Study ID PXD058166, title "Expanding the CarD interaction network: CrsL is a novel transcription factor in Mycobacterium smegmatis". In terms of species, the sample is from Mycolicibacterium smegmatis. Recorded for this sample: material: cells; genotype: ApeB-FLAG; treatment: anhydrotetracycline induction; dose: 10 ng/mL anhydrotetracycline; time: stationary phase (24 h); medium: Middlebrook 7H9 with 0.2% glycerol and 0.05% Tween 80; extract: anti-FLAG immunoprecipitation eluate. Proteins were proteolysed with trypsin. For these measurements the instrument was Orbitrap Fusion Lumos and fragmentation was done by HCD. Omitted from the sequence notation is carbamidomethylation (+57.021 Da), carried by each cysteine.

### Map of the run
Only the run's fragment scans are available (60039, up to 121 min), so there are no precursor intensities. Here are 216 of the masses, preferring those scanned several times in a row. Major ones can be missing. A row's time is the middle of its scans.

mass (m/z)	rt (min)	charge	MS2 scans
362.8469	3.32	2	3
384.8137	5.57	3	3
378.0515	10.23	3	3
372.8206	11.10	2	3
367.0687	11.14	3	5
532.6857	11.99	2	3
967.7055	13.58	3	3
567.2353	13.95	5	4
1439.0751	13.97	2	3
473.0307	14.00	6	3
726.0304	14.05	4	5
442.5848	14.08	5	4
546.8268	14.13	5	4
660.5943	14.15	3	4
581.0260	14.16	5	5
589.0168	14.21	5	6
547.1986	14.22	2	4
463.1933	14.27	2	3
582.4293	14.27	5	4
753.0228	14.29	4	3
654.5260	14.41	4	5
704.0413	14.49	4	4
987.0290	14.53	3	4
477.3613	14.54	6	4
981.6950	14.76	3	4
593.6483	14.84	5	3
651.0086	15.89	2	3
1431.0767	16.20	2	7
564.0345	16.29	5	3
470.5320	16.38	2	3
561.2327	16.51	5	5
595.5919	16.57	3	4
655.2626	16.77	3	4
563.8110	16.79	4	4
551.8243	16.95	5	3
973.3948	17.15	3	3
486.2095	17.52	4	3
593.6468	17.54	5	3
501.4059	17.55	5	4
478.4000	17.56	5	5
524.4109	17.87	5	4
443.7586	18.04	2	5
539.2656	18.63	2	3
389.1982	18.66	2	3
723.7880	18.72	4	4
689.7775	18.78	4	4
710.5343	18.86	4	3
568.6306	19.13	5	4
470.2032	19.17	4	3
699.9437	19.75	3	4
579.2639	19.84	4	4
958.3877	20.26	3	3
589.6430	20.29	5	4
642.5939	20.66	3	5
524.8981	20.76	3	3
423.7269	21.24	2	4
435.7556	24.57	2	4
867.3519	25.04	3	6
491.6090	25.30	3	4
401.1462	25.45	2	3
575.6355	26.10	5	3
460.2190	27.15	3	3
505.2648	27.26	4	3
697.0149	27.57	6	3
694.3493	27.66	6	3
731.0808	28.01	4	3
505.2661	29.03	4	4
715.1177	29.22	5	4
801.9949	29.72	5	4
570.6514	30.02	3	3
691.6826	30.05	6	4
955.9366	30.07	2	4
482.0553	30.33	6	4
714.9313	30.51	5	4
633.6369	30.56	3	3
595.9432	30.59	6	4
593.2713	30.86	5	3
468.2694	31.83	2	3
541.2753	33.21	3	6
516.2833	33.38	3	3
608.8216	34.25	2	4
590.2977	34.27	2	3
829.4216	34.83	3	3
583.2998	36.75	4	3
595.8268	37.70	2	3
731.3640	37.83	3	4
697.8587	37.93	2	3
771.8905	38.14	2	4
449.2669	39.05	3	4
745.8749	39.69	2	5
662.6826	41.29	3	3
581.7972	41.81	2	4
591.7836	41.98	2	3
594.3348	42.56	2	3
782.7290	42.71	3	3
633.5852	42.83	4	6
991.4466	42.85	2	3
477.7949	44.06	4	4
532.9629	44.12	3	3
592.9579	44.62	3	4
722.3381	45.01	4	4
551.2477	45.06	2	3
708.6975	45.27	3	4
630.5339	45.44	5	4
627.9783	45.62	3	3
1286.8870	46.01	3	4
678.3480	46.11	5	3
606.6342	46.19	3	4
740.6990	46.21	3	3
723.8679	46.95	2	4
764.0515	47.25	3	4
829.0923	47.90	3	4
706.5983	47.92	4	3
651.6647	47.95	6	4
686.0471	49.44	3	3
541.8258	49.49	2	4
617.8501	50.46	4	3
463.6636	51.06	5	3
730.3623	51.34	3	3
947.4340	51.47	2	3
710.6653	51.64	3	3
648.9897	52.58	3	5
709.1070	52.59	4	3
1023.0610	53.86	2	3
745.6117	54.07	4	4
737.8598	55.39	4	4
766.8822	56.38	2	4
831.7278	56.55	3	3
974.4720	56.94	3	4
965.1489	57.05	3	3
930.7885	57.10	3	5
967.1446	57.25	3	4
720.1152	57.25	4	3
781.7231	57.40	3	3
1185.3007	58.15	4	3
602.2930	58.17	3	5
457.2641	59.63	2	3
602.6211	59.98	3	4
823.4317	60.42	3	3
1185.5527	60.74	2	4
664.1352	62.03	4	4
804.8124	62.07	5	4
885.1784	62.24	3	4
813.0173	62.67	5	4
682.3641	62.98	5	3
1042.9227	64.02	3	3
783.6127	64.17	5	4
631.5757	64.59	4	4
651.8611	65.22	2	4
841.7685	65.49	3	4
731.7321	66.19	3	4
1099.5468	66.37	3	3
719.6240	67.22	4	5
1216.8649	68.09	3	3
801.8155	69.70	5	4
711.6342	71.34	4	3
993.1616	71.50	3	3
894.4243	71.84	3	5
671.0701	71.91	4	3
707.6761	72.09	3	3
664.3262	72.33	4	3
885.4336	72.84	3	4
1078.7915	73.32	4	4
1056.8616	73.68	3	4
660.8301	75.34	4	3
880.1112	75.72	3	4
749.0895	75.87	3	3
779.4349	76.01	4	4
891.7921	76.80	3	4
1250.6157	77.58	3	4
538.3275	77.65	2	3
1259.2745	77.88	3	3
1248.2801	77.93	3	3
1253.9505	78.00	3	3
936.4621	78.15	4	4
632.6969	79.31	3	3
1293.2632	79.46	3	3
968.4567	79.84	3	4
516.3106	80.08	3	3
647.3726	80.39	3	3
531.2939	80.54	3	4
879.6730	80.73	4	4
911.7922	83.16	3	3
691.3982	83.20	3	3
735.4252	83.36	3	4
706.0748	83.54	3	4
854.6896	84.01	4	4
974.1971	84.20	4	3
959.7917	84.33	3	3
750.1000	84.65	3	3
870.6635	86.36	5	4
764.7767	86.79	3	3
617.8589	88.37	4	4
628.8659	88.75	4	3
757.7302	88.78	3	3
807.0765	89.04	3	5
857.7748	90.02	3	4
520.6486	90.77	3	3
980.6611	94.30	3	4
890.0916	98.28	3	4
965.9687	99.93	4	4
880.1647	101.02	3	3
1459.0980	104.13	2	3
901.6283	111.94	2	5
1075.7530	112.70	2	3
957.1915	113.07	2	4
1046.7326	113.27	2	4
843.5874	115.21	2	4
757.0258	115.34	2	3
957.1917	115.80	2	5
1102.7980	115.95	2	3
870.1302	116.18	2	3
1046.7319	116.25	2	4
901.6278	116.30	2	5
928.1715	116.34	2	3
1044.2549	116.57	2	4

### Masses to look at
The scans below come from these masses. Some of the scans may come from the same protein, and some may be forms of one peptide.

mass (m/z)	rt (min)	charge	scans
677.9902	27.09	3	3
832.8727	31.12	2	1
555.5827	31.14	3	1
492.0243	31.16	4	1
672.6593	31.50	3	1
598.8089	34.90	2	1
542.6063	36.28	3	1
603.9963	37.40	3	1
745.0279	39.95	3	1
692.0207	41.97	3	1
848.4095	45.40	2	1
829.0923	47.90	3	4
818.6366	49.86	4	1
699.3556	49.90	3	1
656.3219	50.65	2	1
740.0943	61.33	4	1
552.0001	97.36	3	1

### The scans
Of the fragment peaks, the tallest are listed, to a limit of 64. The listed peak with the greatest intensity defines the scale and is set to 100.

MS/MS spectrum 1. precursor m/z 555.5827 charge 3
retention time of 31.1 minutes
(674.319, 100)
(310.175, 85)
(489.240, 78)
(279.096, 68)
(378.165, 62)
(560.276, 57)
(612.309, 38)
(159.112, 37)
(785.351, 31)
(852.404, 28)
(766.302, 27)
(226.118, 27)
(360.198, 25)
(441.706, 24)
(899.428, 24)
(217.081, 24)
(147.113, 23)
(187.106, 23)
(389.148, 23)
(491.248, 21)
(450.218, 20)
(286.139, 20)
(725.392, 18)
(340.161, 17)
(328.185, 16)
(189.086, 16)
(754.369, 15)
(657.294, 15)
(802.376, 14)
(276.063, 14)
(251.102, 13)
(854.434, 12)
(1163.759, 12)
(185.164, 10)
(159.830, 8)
First choice: YDVLCDPQNAEQGR 0.99
Protein: Transmembrane protein (MSMEI_4935, I7GEP4)
Fragment assignments: {"y3": 360.20, "y4": 489.24, "y5": 560.28, "y6": 674.32, "y7": 802.38, "y8": 899.43, "y8^2": 450.22, "b2": 279.10, "b3": 378.17, "b4": 491.25, "b6": 766.30, "y6-17": 657.29, "y7-17": 785.35, "y8-17^2": 441.71, "a2": 251.10, "int. PQ": 226.12, "int. CD": 276.06, "int. DVL": 328.19, "int. PQN": 340.16, "int. LCD": 389.15}

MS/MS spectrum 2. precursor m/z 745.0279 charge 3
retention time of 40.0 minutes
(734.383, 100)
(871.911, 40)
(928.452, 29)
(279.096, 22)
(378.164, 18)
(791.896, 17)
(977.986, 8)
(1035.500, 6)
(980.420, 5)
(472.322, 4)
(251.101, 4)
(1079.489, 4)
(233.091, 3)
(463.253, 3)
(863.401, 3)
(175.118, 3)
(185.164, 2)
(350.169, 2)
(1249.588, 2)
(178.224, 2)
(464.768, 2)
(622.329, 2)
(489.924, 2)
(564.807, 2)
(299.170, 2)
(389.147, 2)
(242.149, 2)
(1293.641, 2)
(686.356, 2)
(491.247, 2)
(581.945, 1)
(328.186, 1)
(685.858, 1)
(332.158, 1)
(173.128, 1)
Compared with scan 1, this peptide measures about 568.34 Da heavier. Recurring here: that scan's b2, b3 and b4. Shifted by that mass, divided by the ion's charge: that scan's y8^2 to 734.38 (y13^2 here).
First choice: YDVLCDPQNAEQGRDLLAR 0.99
Protein: Transmembrane protein (MSMEI_4935, I7GEP4)
Fragment assignments: {"y1": 175.12, "y4": 472.32, "y8^2": 464.77, "y10^2": 564.81, "y12^2": 685.86, "y13^2": 734.38, "y14^2": 791.90, "y15^2": 871.91, "y16^2": 928.45, "y17^2": 977.99, "y18^2": 1035.50, "b2": 279.10, "b3": 378.16, "b4": 491.25, "y15-17^2": 863.40, "a2": 251.10, "a3": 350.17, "a4": 463.25, "int. DVL": 328.19, "int. LCD": 389.15, "y12^2+i": 686.36}
Another precursor seems to contribute: LQGIVSWGSGCAQK (2+, m/z 745.87): b2 242.15, b3 299.17, y9 980.42, y10 1079.49, y12 1249.59

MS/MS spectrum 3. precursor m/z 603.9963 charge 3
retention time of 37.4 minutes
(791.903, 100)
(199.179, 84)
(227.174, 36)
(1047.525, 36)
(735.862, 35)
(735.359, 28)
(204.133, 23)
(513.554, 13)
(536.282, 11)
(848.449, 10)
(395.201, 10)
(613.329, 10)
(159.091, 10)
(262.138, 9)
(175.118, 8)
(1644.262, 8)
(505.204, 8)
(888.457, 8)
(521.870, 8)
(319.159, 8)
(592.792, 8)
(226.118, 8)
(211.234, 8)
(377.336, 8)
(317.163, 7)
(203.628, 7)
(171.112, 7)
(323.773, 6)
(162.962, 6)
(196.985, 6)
First choice: LILGLDHPTSGTATIDGK with an M+1 precursor 0.90
Protein: ABC transporter ATP-binding protein (MSMEI_0779, I7G415)
Fragment assignments: {"y2": 204.13, "y3": 319.16, "y11": 1047.53, "y12^2": 592.79, "y15^2": 735.36, "y16^2": 791.90, "y17^2": 848.45, "b2": 227.17, "a2": 199.18, "int. LG": 171.11, "y15^2+i": 735.86}

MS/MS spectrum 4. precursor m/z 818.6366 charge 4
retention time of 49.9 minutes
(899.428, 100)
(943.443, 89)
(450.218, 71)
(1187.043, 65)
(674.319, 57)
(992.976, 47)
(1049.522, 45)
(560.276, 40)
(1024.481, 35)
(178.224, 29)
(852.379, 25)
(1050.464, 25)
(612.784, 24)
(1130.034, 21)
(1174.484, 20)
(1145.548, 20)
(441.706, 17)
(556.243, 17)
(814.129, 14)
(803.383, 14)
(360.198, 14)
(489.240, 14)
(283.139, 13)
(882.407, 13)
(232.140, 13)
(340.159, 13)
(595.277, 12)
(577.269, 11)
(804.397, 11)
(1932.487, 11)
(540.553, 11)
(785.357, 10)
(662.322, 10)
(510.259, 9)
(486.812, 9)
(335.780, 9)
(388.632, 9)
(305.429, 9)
Against scan 1, this peptide measures about 1606.79 Da heavier. The peaks in common include that scan's y3, y4, y5, y6, y8 and y8^2.
First choice: GTRDFSSTMQLVAGRYDVLCDPQNAEQGR 0.99
Protein: Transmembrane protein (MSMEI_4935, I7GEP4)
Fragment assignments: {"y2": 232.14, "y3": 360.20, "y4": 489.24, "y5": 560.28, "y6": 674.32, "y8": 899.43, "y8^2": 450.22, "y10": 1174.48, "y18^2": 1024.48, "b5": 577.27, "b8": 852.38, "b10^2": 556.24, "b11^2": 612.78, "b12^2": 662.32, "b15^2": 804.40, "b17^2": 943.44, "b18^2": 992.98, "b19^2": 1049.52, "b21^2": 1187.04, "y7-17": 785.36, "y8-17": 882.41, "y8-17^2": 441.71, "precursor-18^4": 814.13, "int. PQN": 340.16}

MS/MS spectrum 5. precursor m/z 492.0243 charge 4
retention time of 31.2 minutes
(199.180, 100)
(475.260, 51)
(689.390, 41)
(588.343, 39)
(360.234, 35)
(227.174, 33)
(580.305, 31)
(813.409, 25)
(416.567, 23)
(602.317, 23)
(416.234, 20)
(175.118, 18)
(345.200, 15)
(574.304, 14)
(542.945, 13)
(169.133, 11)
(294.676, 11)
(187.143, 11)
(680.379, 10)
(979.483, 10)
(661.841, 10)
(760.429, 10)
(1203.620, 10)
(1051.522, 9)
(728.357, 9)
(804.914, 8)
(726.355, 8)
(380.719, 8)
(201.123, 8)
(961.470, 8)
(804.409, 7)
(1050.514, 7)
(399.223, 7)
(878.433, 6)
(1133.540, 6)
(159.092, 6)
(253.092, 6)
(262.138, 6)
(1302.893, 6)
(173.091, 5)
First choice: LILGLDHPTSGTATIDGKR 0.99
Protein: ABC transporter ATP-binding protein (MSMEI_0779, I7G415)
Fragment assignments: {"y1": 175.12, "y3": 360.23, "y4": 475.26, "y4^3": 159.09, "y5": 588.34, "y5^2": 294.68, "y6": 689.39, "y6^2": 345.20, "y7": 760.43, "y7^2": 380.72, "y12": 1203.62, "y12^2": 602.32, "y14^2": 728.36, "y16^2": 813.41, "y17^3": 580.31, "b2": 227.17, "y13-18^2": 661.84, "y16-18^2": 804.41, "a2": 199.18, "int. TA": 173.09, "int. DH": 253.09, "int. LGLD": 399.22, "y16-18^2+i": 804.91}

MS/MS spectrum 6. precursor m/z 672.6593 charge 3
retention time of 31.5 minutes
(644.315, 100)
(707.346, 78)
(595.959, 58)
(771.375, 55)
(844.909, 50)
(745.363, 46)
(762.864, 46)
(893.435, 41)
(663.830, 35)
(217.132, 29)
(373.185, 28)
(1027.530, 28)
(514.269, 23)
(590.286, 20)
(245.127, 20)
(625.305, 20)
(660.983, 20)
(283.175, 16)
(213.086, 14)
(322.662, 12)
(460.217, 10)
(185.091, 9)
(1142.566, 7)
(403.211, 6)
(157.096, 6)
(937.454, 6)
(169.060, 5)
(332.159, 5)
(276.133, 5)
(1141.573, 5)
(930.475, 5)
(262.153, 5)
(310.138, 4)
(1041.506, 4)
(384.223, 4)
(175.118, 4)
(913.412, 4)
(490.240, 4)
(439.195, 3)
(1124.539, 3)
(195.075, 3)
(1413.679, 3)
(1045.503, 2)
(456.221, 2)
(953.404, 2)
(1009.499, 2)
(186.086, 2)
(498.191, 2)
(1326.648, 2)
First choice: [Acetyl]-TSPFQSGQNPGKTPGSPMR 0.99
Protein: Transmembrane protein (MSMEI_4935, I7GEP4)
Fragment assignments: {"y1": 175.12, "y3": 403.21, "y4": 490.24, "y6": 644.32, "y6^2": 322.66, "y7": 745.36, "y7^2": 373.19, "y9": 930.48, "y10": 1027.53, "y10^2": 514.27, "y11": 1141.57, "y13": 1326.65, "y13^2": 663.83, "y14": 1413.68, "y14^2": 707.35, "y15^2": 771.38, "y16^2": 844.91, "y17^2": 893.44, "y17^3": 595.96, "y11-17": 1124.54, "y15-17^2": 762.86, "b2-18": 213.09, "b3-18": 310.14, "int. SP-28": 157.10, "int. SP": 185.09, "int. GQ": 186.09, "int. PF-28": 217.13, "int. PF": 245.13, "int. FQ": 276.13, "int. PGK": 283.18, "int. SPF": 332.16, "int. PGKT": 384.22, "int. SPFQ": 460.22}

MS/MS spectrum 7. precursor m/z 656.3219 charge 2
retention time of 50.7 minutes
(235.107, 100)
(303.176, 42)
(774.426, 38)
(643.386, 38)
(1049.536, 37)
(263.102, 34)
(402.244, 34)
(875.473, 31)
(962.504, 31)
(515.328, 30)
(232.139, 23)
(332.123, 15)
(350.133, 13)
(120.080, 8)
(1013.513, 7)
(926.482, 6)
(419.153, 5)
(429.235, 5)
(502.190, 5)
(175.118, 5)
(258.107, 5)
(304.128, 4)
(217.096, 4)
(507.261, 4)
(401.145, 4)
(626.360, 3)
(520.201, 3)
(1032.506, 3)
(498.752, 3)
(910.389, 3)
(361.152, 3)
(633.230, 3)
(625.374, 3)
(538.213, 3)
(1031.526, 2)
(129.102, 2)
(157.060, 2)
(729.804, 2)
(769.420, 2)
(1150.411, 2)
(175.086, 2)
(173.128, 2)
First choice: DFSSTMQLVAGR 0.99
Protein: Transmembrane protein (MSMEI_4935, I7GEP4)
Fragment assignments: {"y1": 175.12, "y2": 232.14, "y3": 303.18, "y4": 402.24, "y5": 515.33, "y6": 643.39, "y7": 774.43, "y8": 875.47, "y9": 962.50, "y10": 1049.54, "b2": 263.10, "b3": 350.13, "b5": 538.21, "b8": 910.39, "y6-17": 626.36, "y8-18^2": 429.24, "y10-18": 1031.53, "y10-17": 1032.51, "b3-18": 332.12, "b4-18": 419.15, "b5-18": 520.20, "a2": 235.11, "int. TMQ": 361.15, "imm. F": 120.08}

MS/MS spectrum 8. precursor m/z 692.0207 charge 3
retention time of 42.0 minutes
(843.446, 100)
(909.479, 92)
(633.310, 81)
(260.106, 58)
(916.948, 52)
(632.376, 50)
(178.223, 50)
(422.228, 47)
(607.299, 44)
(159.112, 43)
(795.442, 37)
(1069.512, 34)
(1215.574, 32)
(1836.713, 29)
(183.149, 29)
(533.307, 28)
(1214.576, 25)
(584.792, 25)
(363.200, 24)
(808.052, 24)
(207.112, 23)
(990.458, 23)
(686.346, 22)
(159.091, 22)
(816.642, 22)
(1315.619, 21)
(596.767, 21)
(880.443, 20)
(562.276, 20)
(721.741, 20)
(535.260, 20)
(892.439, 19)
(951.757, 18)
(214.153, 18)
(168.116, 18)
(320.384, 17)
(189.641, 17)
First choice: QLLSGRDFAGADPIAQQMR 0.60
Protein: Glyoxalase II, GloB (MSMEI_1296, I7FXY9), if the peptide is right
Fragment assignments: {"y4": 562.28, "y5": 633.31, "y7": 843.45, "y7^2": 422.23, "y17^2": 916.95, "y10-17": 1069.51, "y10-17^2": 535.26, "b12-17": 1214.58, "b12-18^2": 607.30, "a2": 214.15, "precursor-17^3": 686.35, "b12-17+i": 1215.57}

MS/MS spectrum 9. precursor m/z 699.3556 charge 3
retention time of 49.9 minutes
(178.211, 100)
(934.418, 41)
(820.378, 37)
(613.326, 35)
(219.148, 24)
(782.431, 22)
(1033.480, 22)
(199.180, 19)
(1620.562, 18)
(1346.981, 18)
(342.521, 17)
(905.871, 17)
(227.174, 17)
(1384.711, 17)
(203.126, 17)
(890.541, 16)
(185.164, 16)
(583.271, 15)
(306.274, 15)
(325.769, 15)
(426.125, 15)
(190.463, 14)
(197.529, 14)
First choice: LIASTTVTEFVNGSDADTVR 0.60
Protein: ABC transporter ATP-binding protein (MSMEI_0779, I7G415), if the peptide is right
Fragment assignments: {"y8": 820.38, "y9": 934.42, "y10": 1033.48, "b2": 227.17, "a2": 199.18}

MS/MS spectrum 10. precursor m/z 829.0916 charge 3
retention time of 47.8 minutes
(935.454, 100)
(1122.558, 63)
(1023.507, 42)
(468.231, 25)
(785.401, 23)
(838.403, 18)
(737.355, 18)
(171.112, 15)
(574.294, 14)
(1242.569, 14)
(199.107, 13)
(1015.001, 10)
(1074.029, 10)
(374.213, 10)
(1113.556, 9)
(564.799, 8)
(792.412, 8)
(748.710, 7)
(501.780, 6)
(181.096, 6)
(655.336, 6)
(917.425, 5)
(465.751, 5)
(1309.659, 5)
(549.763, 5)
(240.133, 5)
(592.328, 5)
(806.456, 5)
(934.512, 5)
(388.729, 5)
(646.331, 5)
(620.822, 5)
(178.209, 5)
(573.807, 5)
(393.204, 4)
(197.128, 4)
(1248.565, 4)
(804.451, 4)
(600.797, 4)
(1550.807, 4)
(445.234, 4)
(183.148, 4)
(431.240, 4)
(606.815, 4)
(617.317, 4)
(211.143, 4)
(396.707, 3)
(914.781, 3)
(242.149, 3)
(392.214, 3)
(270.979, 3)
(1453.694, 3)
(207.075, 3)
First choice: GALPTPPRGWPIGSYPTYAEAQR 0.90
Protein: Transmembrane protein (MSMEI_4935, I7GEP4)
Fragment assignments: {"y3": 374.21, "y5": 574.29, "y6": 737.36, "y7": 838.40, "y8": 935.45, "y8^2": 468.23, "y9^2": 549.76, "y11": 1242.57, "y18^2": 1023.51, "y19^2": 1074.03, "y20^2": 1122.56, "y20^3": 748.71, "b3": 242.15, "b15": 1550.81, "y18-17^2": 1015.00, "y20-18^2": 1113.56, "int. IG": 171.11, "int. PT-18": 181.10, "int. LP-28": 183.15, "int. PT": 199.11, "int. LP": 211.14}

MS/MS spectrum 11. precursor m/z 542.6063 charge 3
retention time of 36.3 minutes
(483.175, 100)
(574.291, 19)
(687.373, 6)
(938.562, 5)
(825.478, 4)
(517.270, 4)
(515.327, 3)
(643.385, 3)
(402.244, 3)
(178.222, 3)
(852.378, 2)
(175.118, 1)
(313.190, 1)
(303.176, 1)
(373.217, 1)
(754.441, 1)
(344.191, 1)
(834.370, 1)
Relative to scan 7, the neutral mass is about 314.17 Da heavier. Recurring here: scan 7's y1, y3, y4, y5 and y6. Shifted by that mass: scan 7's b5 to 852.38 (b8 here).
First choice: GTRDFSSTMQLVAGR 0.90
Protein: Transmembrane protein (MSMEI_4935, I7GEP4)
Fragment assignments: {"y1": 175.12, "y3": 303.18, "y4": 402.24, "y5": 515.33, "y6": 643.39, "b8": 852.38, "b8-18": 834.37}
Another precursor seems to contribute: VKVLGEGAALLGGSPTR (3+, m/z 542.32): y3 373.22, y5 517.27, y6 574.29, y7 687.37, b8 754.44, b9 825.48, b10 938.56

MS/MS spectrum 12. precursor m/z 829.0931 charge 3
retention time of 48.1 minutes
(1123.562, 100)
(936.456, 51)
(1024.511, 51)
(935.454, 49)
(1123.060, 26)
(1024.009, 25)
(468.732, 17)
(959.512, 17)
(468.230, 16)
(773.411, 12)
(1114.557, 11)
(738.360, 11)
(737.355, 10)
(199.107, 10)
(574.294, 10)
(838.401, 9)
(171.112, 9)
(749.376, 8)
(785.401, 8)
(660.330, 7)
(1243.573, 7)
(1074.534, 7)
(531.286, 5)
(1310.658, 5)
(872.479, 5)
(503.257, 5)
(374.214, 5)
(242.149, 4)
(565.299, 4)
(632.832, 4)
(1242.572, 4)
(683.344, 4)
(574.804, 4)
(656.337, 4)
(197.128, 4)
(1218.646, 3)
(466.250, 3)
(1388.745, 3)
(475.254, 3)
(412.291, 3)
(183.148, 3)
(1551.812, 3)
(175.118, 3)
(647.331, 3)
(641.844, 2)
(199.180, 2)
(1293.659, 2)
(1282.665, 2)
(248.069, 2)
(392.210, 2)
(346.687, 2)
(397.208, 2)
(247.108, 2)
Same precursor as scan 10 and at about the same time. Recurring here: that scan's b3, y3, y5, y6, y7, y8, y8^2 and y11.
First choice: GALPTPPRGWPIGSYPTYAEAQR 0.90
Protein: Transmembrane protein (MSMEI_4935, I7GEP4)
Fragment assignments: {"y1": 175.12, "y3": 374.21, "y4": 503.26, "y5": 574.29, "y6": 737.36, "y7": 838.40, "y8": 935.45, "y8^2": 468.23, "y11": 1242.57, "b3": 242.15, "y8^2+i": 468.73, "y8+i": 936.46}

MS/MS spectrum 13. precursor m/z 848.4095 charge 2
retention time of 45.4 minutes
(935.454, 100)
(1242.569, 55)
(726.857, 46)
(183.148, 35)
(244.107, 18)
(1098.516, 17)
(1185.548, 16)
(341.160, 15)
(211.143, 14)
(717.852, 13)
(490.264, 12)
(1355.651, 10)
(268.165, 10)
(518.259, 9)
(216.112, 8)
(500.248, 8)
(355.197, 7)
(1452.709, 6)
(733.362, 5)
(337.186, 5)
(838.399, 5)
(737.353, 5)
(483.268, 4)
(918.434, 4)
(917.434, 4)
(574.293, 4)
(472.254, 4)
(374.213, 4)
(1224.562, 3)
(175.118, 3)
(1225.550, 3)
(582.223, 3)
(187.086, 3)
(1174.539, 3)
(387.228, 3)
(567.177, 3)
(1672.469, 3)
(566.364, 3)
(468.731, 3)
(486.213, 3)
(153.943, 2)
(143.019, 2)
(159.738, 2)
Compared with scan 10, this peptide measures about 789.45 Da lighter. Recurring here: scan 10's y3, y5, y6, y7, y8 and y11.
First choice: GWPIGSYPTYAEAQR 0.99
Protein: Transmembrane protein (MSMEI_4935, I7GEP4)
Fragment assignments: {"y1": 175.12, "y3": 374.21, "y5": 574.29, "y6": 737.35, "y7": 838.40, "y8": 935.45, "y9": 1098.52, "y10": 1185.55, "y11": 1242.57, "y12": 1355.65, "y13": 1452.71, "y13^2": 726.86, "b2": 244.11, "b3": 341.16, "y8-17": 918.43, "y11-18": 1224.56, "y11-17": 1225.55, "y13-18^2": 717.85, "a2": 216.11, "int. PI-28": 183.15, "int. PI": 211.14, "int. PIG": 268.17, "int. PIGS": 355.20, "int. PIGSY": 518.26}

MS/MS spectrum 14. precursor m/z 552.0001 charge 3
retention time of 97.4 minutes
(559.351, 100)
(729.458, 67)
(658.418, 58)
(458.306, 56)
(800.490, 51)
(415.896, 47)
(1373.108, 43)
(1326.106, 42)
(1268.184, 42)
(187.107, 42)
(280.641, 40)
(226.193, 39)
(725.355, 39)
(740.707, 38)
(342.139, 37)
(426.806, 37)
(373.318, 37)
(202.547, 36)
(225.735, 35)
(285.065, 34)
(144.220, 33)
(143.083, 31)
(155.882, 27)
First choice: VSGVVDLIAAAVTVALR 0.90
Protein: Cobalt transport protein (MSMEI_4359, I7GDI5)
Fragment assignments: {"y4": 458.31, "y5": 559.35, "y6": 658.42, "y7": 729.46, "y8": 800.49, "b2": 187.11}

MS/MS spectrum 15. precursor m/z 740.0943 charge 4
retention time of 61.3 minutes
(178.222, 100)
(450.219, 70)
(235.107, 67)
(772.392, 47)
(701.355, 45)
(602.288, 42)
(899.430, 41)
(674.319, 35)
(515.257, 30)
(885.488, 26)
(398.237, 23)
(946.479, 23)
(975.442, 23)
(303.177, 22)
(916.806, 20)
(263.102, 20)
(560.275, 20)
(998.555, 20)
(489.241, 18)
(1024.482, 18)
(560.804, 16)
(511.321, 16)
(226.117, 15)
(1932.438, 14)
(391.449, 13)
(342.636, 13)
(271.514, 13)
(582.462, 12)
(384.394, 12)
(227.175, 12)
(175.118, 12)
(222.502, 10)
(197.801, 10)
Relative to scan 4, this peptide measures about 314.17 Da lighter. The peaks in common include scan 4's y4, y5, y6, y8, y8^2 and y18^2. Shifted by that mass: that scan's b5 to 263.10 (b2 here).
First choice: DFSSTMQLVAGRYDVLCDPQNAEQGR 0.90
Protein: Transmembrane protein (MSMEI_4935, I7GEP4)
Fragment assignments: {"y1": 175.12, "y4": 489.24, "y5": 560.28, "y6": 674.32, "y8": 899.43, "y8^2": 450.22, "y18^2": 1024.48, "b2": 263.10, "a2": 235.11}

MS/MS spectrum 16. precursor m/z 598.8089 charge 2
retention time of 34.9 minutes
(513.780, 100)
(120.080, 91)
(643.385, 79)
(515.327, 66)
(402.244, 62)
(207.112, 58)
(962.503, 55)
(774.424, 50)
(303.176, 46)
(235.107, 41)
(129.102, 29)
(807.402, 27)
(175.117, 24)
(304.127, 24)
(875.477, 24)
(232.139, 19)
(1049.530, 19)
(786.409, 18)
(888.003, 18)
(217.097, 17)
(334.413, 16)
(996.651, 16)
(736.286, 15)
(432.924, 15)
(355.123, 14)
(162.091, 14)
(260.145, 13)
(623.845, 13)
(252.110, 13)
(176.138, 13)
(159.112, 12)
Relative to scan 7, the neutral mass is about 115.03 Da lighter. Shared peaks include scan 7's y3, y4, y5, y6, y7, y8, y9 and y10. Moved by the same mass: scan 7's b3 to 235.11 (b2 here).
First choice: FSSTMQLVAGR 0.99
Protein: Transmembrane protein (MSMEI_4935, I7GEP4)
Fragment assignments: {"y1": 175.12, "y2": 232.14, "y3": 303.18, "y4": 402.24, "y5": 515.33, "y6": 643.39, "y7": 774.42, "y8": 875.48, "y9": 962.50, "y10": 1049.53, "b2": 235.11, "b2-18": 217.10, "b3-18": 304.13, "a2": 207.11, "imm. F": 120.08}

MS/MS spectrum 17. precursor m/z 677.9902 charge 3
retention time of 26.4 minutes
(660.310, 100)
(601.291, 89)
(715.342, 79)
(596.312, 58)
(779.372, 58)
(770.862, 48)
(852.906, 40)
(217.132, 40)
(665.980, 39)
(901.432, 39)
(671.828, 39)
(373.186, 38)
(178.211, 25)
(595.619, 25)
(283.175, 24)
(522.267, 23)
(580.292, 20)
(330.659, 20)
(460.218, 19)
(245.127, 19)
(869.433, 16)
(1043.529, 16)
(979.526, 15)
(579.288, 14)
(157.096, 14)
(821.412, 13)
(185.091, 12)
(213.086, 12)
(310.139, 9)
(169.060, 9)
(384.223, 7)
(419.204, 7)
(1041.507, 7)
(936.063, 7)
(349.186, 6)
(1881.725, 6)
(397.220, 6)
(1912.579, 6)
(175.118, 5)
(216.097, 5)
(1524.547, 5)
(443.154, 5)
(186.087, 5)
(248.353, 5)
Relative to scan 6, the neutral mass is about 15.99 Da heavier. Recurring here: scan 6's y1. Moved by the same mass, divided by the ion's charge: that scan's y3 to 419.20, y6 to 660.31, y6^2 to 330.66, y10 to 1043.53, y10^2 to 522.27.
First choice: [Acetyl]-TSPFQSGQNPGKTPGSPM[Oxidation]R 0.99
Protein: Transmembrane protein (MSMEI_4935, I7GEP4)
Fragment assignments: {"y1": 175.12, "y3": 419.20, "y6": 660.31, "y6^2": 330.66, "y10": 1043.53, "y10^2": 522.27, "y11^2": 579.29, "y13^2": 671.83, "y14^2": 715.34, "y15^2": 779.37, "y16^2": 852.91, "y17^2": 901.43, "y17^3": 601.29, "y6-64": 596.31, "y10-64": 979.53, "y15-17^2": 770.86, "y17-64^2": 869.43, "b2-18": 213.09, "b3-18": 310.14, "int. SP-28": 157.10, "int. SP": 185.09, "int. GQ": 186.09, "int. QS": 216.10, "int. PF-28": 217.13, "int. PF": 245.13, "int. PGK": 283.18, "int. PFQ": 373.19, "int. PGKT": 384.22, "int. NPGK": 397.22, "int. SPFQ": 460.22}

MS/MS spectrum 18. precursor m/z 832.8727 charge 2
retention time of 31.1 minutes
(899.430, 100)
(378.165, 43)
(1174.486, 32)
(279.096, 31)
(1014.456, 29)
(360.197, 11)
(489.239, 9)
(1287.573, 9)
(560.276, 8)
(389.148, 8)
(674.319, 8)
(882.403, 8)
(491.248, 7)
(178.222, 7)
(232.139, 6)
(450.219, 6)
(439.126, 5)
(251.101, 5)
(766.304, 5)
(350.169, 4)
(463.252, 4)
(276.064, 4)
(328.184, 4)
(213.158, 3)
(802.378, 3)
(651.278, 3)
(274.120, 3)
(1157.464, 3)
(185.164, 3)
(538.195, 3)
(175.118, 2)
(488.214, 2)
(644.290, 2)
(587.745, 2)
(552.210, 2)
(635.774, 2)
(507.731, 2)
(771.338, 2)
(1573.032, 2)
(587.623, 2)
Same neutral mass as scan 1, at another charge and at about the same time. Recurring here: that scan's b6, y3, y4, y5, y6, y7, y8 and y8^2.
First choice: YDVLCDPQNAEQGR 0.99
Protein: Transmembrane protein (MSMEI_4935, I7GEP4)
Fragment assignments: {"y1": 175.12, "y2": 232.14, "y3": 360.20, "y4": 489.24, "y5": 560.28, "y6": 674.32, "y7": 802.38, "y8": 899.43, "y8^2": 450.22, "y9": 1014.46, "y9^2": 507.73, "y10": 1174.49, "y10^2": 587.75, "y11": 1287.57, "y11^2": 644.29, "b2": 279.10, "b3": 378.17, "b4": 491.25, "b5": 651.28, "b6": 766.30, "y8-17": 882.40, "y10-17": 1157.46, "y11-17^2": 635.77, "a2": 251.10, "a3": 350.17, "a4": 463.25, "int. VL-28": 185.16, "int. VL": 213.16, "int. LC": 274.12, "int. CD": 276.06, "int. DVL": 328.18, "int. LCD": 389.15, "int. DVLC": 488.21}

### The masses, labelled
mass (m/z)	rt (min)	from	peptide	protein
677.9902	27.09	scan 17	[Acetyl]-TSPFQSGQNPGKTPGSPM[Oxidation]R	Transmembrane protein (I7GEP4)
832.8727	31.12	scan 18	YDVLCDPQNAEQGR	Transmembrane protein (I7GEP4)
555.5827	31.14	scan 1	YDVLCDPQNAEQGR	Transmembrane protein (I7GEP4)
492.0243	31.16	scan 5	LILGLDHPTSGTATIDGKR	ABC transporter ATP-binding protein (I7G415)
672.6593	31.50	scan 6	[Acetyl]-TSPFQSGQNPGKTPGSPMR	Transmembrane protein (I7GEP4)
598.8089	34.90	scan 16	FSSTMQLVAGR	Transmembrane protein (I7GEP4)
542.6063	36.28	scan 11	GTRDFSSTMQLVAGR	Transmembrane protein (I7GEP4)
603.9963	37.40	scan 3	LILGLDHPTSGTATIDGK with an M+1 precursor	ABC transporter ATP-binding protein (I7G415)
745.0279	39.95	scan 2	YDVLCDPQNAEQGRDLLAR	Transmembrane protein (I7GEP4)
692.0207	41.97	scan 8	QLLSGRDFAGADPIAQQMR (uncertain)	Glyoxalase II, GloB (I7FXY9), if the peptide is right
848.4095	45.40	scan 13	GWPIGSYPTYAEAQR	Transmembrane protein (I7GEP4)
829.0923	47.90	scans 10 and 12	GALPTPPRGWPIGSYPTYAEAQR	Transmembrane protein (I7GEP4)
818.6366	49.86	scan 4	GTRDFSSTMQLVAGRYDVLCDPQNAEQGR	Transmembrane protein (I7GEP4)
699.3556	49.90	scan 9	LIASTTVTEFVNGSDADTVR (uncertain)	ABC transporter ATP-binding protein (I7G415), if the peptide is right
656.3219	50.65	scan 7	DFSSTMQLVAGR	Transmembrane protein (I7GEP4)
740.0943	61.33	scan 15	DFSSTMQLVAGRYDVLCDPQNAEQGR	Transmembrane protein (I7GEP4)
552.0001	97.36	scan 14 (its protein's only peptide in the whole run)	VSGVVDLIAAAVTVALR	Cobalt transport protein (I7GDI5) (rests on one peptide)

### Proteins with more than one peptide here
- Scans 1, 2, 4, 6, 7, 10, 11, 12, 13, 15, 16, 17 and 18: 10 peptides of Transmembrane protein (MSMEI_4935, I7GEP4). These scans cover residues 2-43 and 134-167 of its 170 residues.
- Scans 3 and 5: 2 peptides of ABC transporter ATP-binding protein (MSMEI_0779, I7G415). These scans cover residues 46-64 of its 303 residues. Scan 9 may belong here too.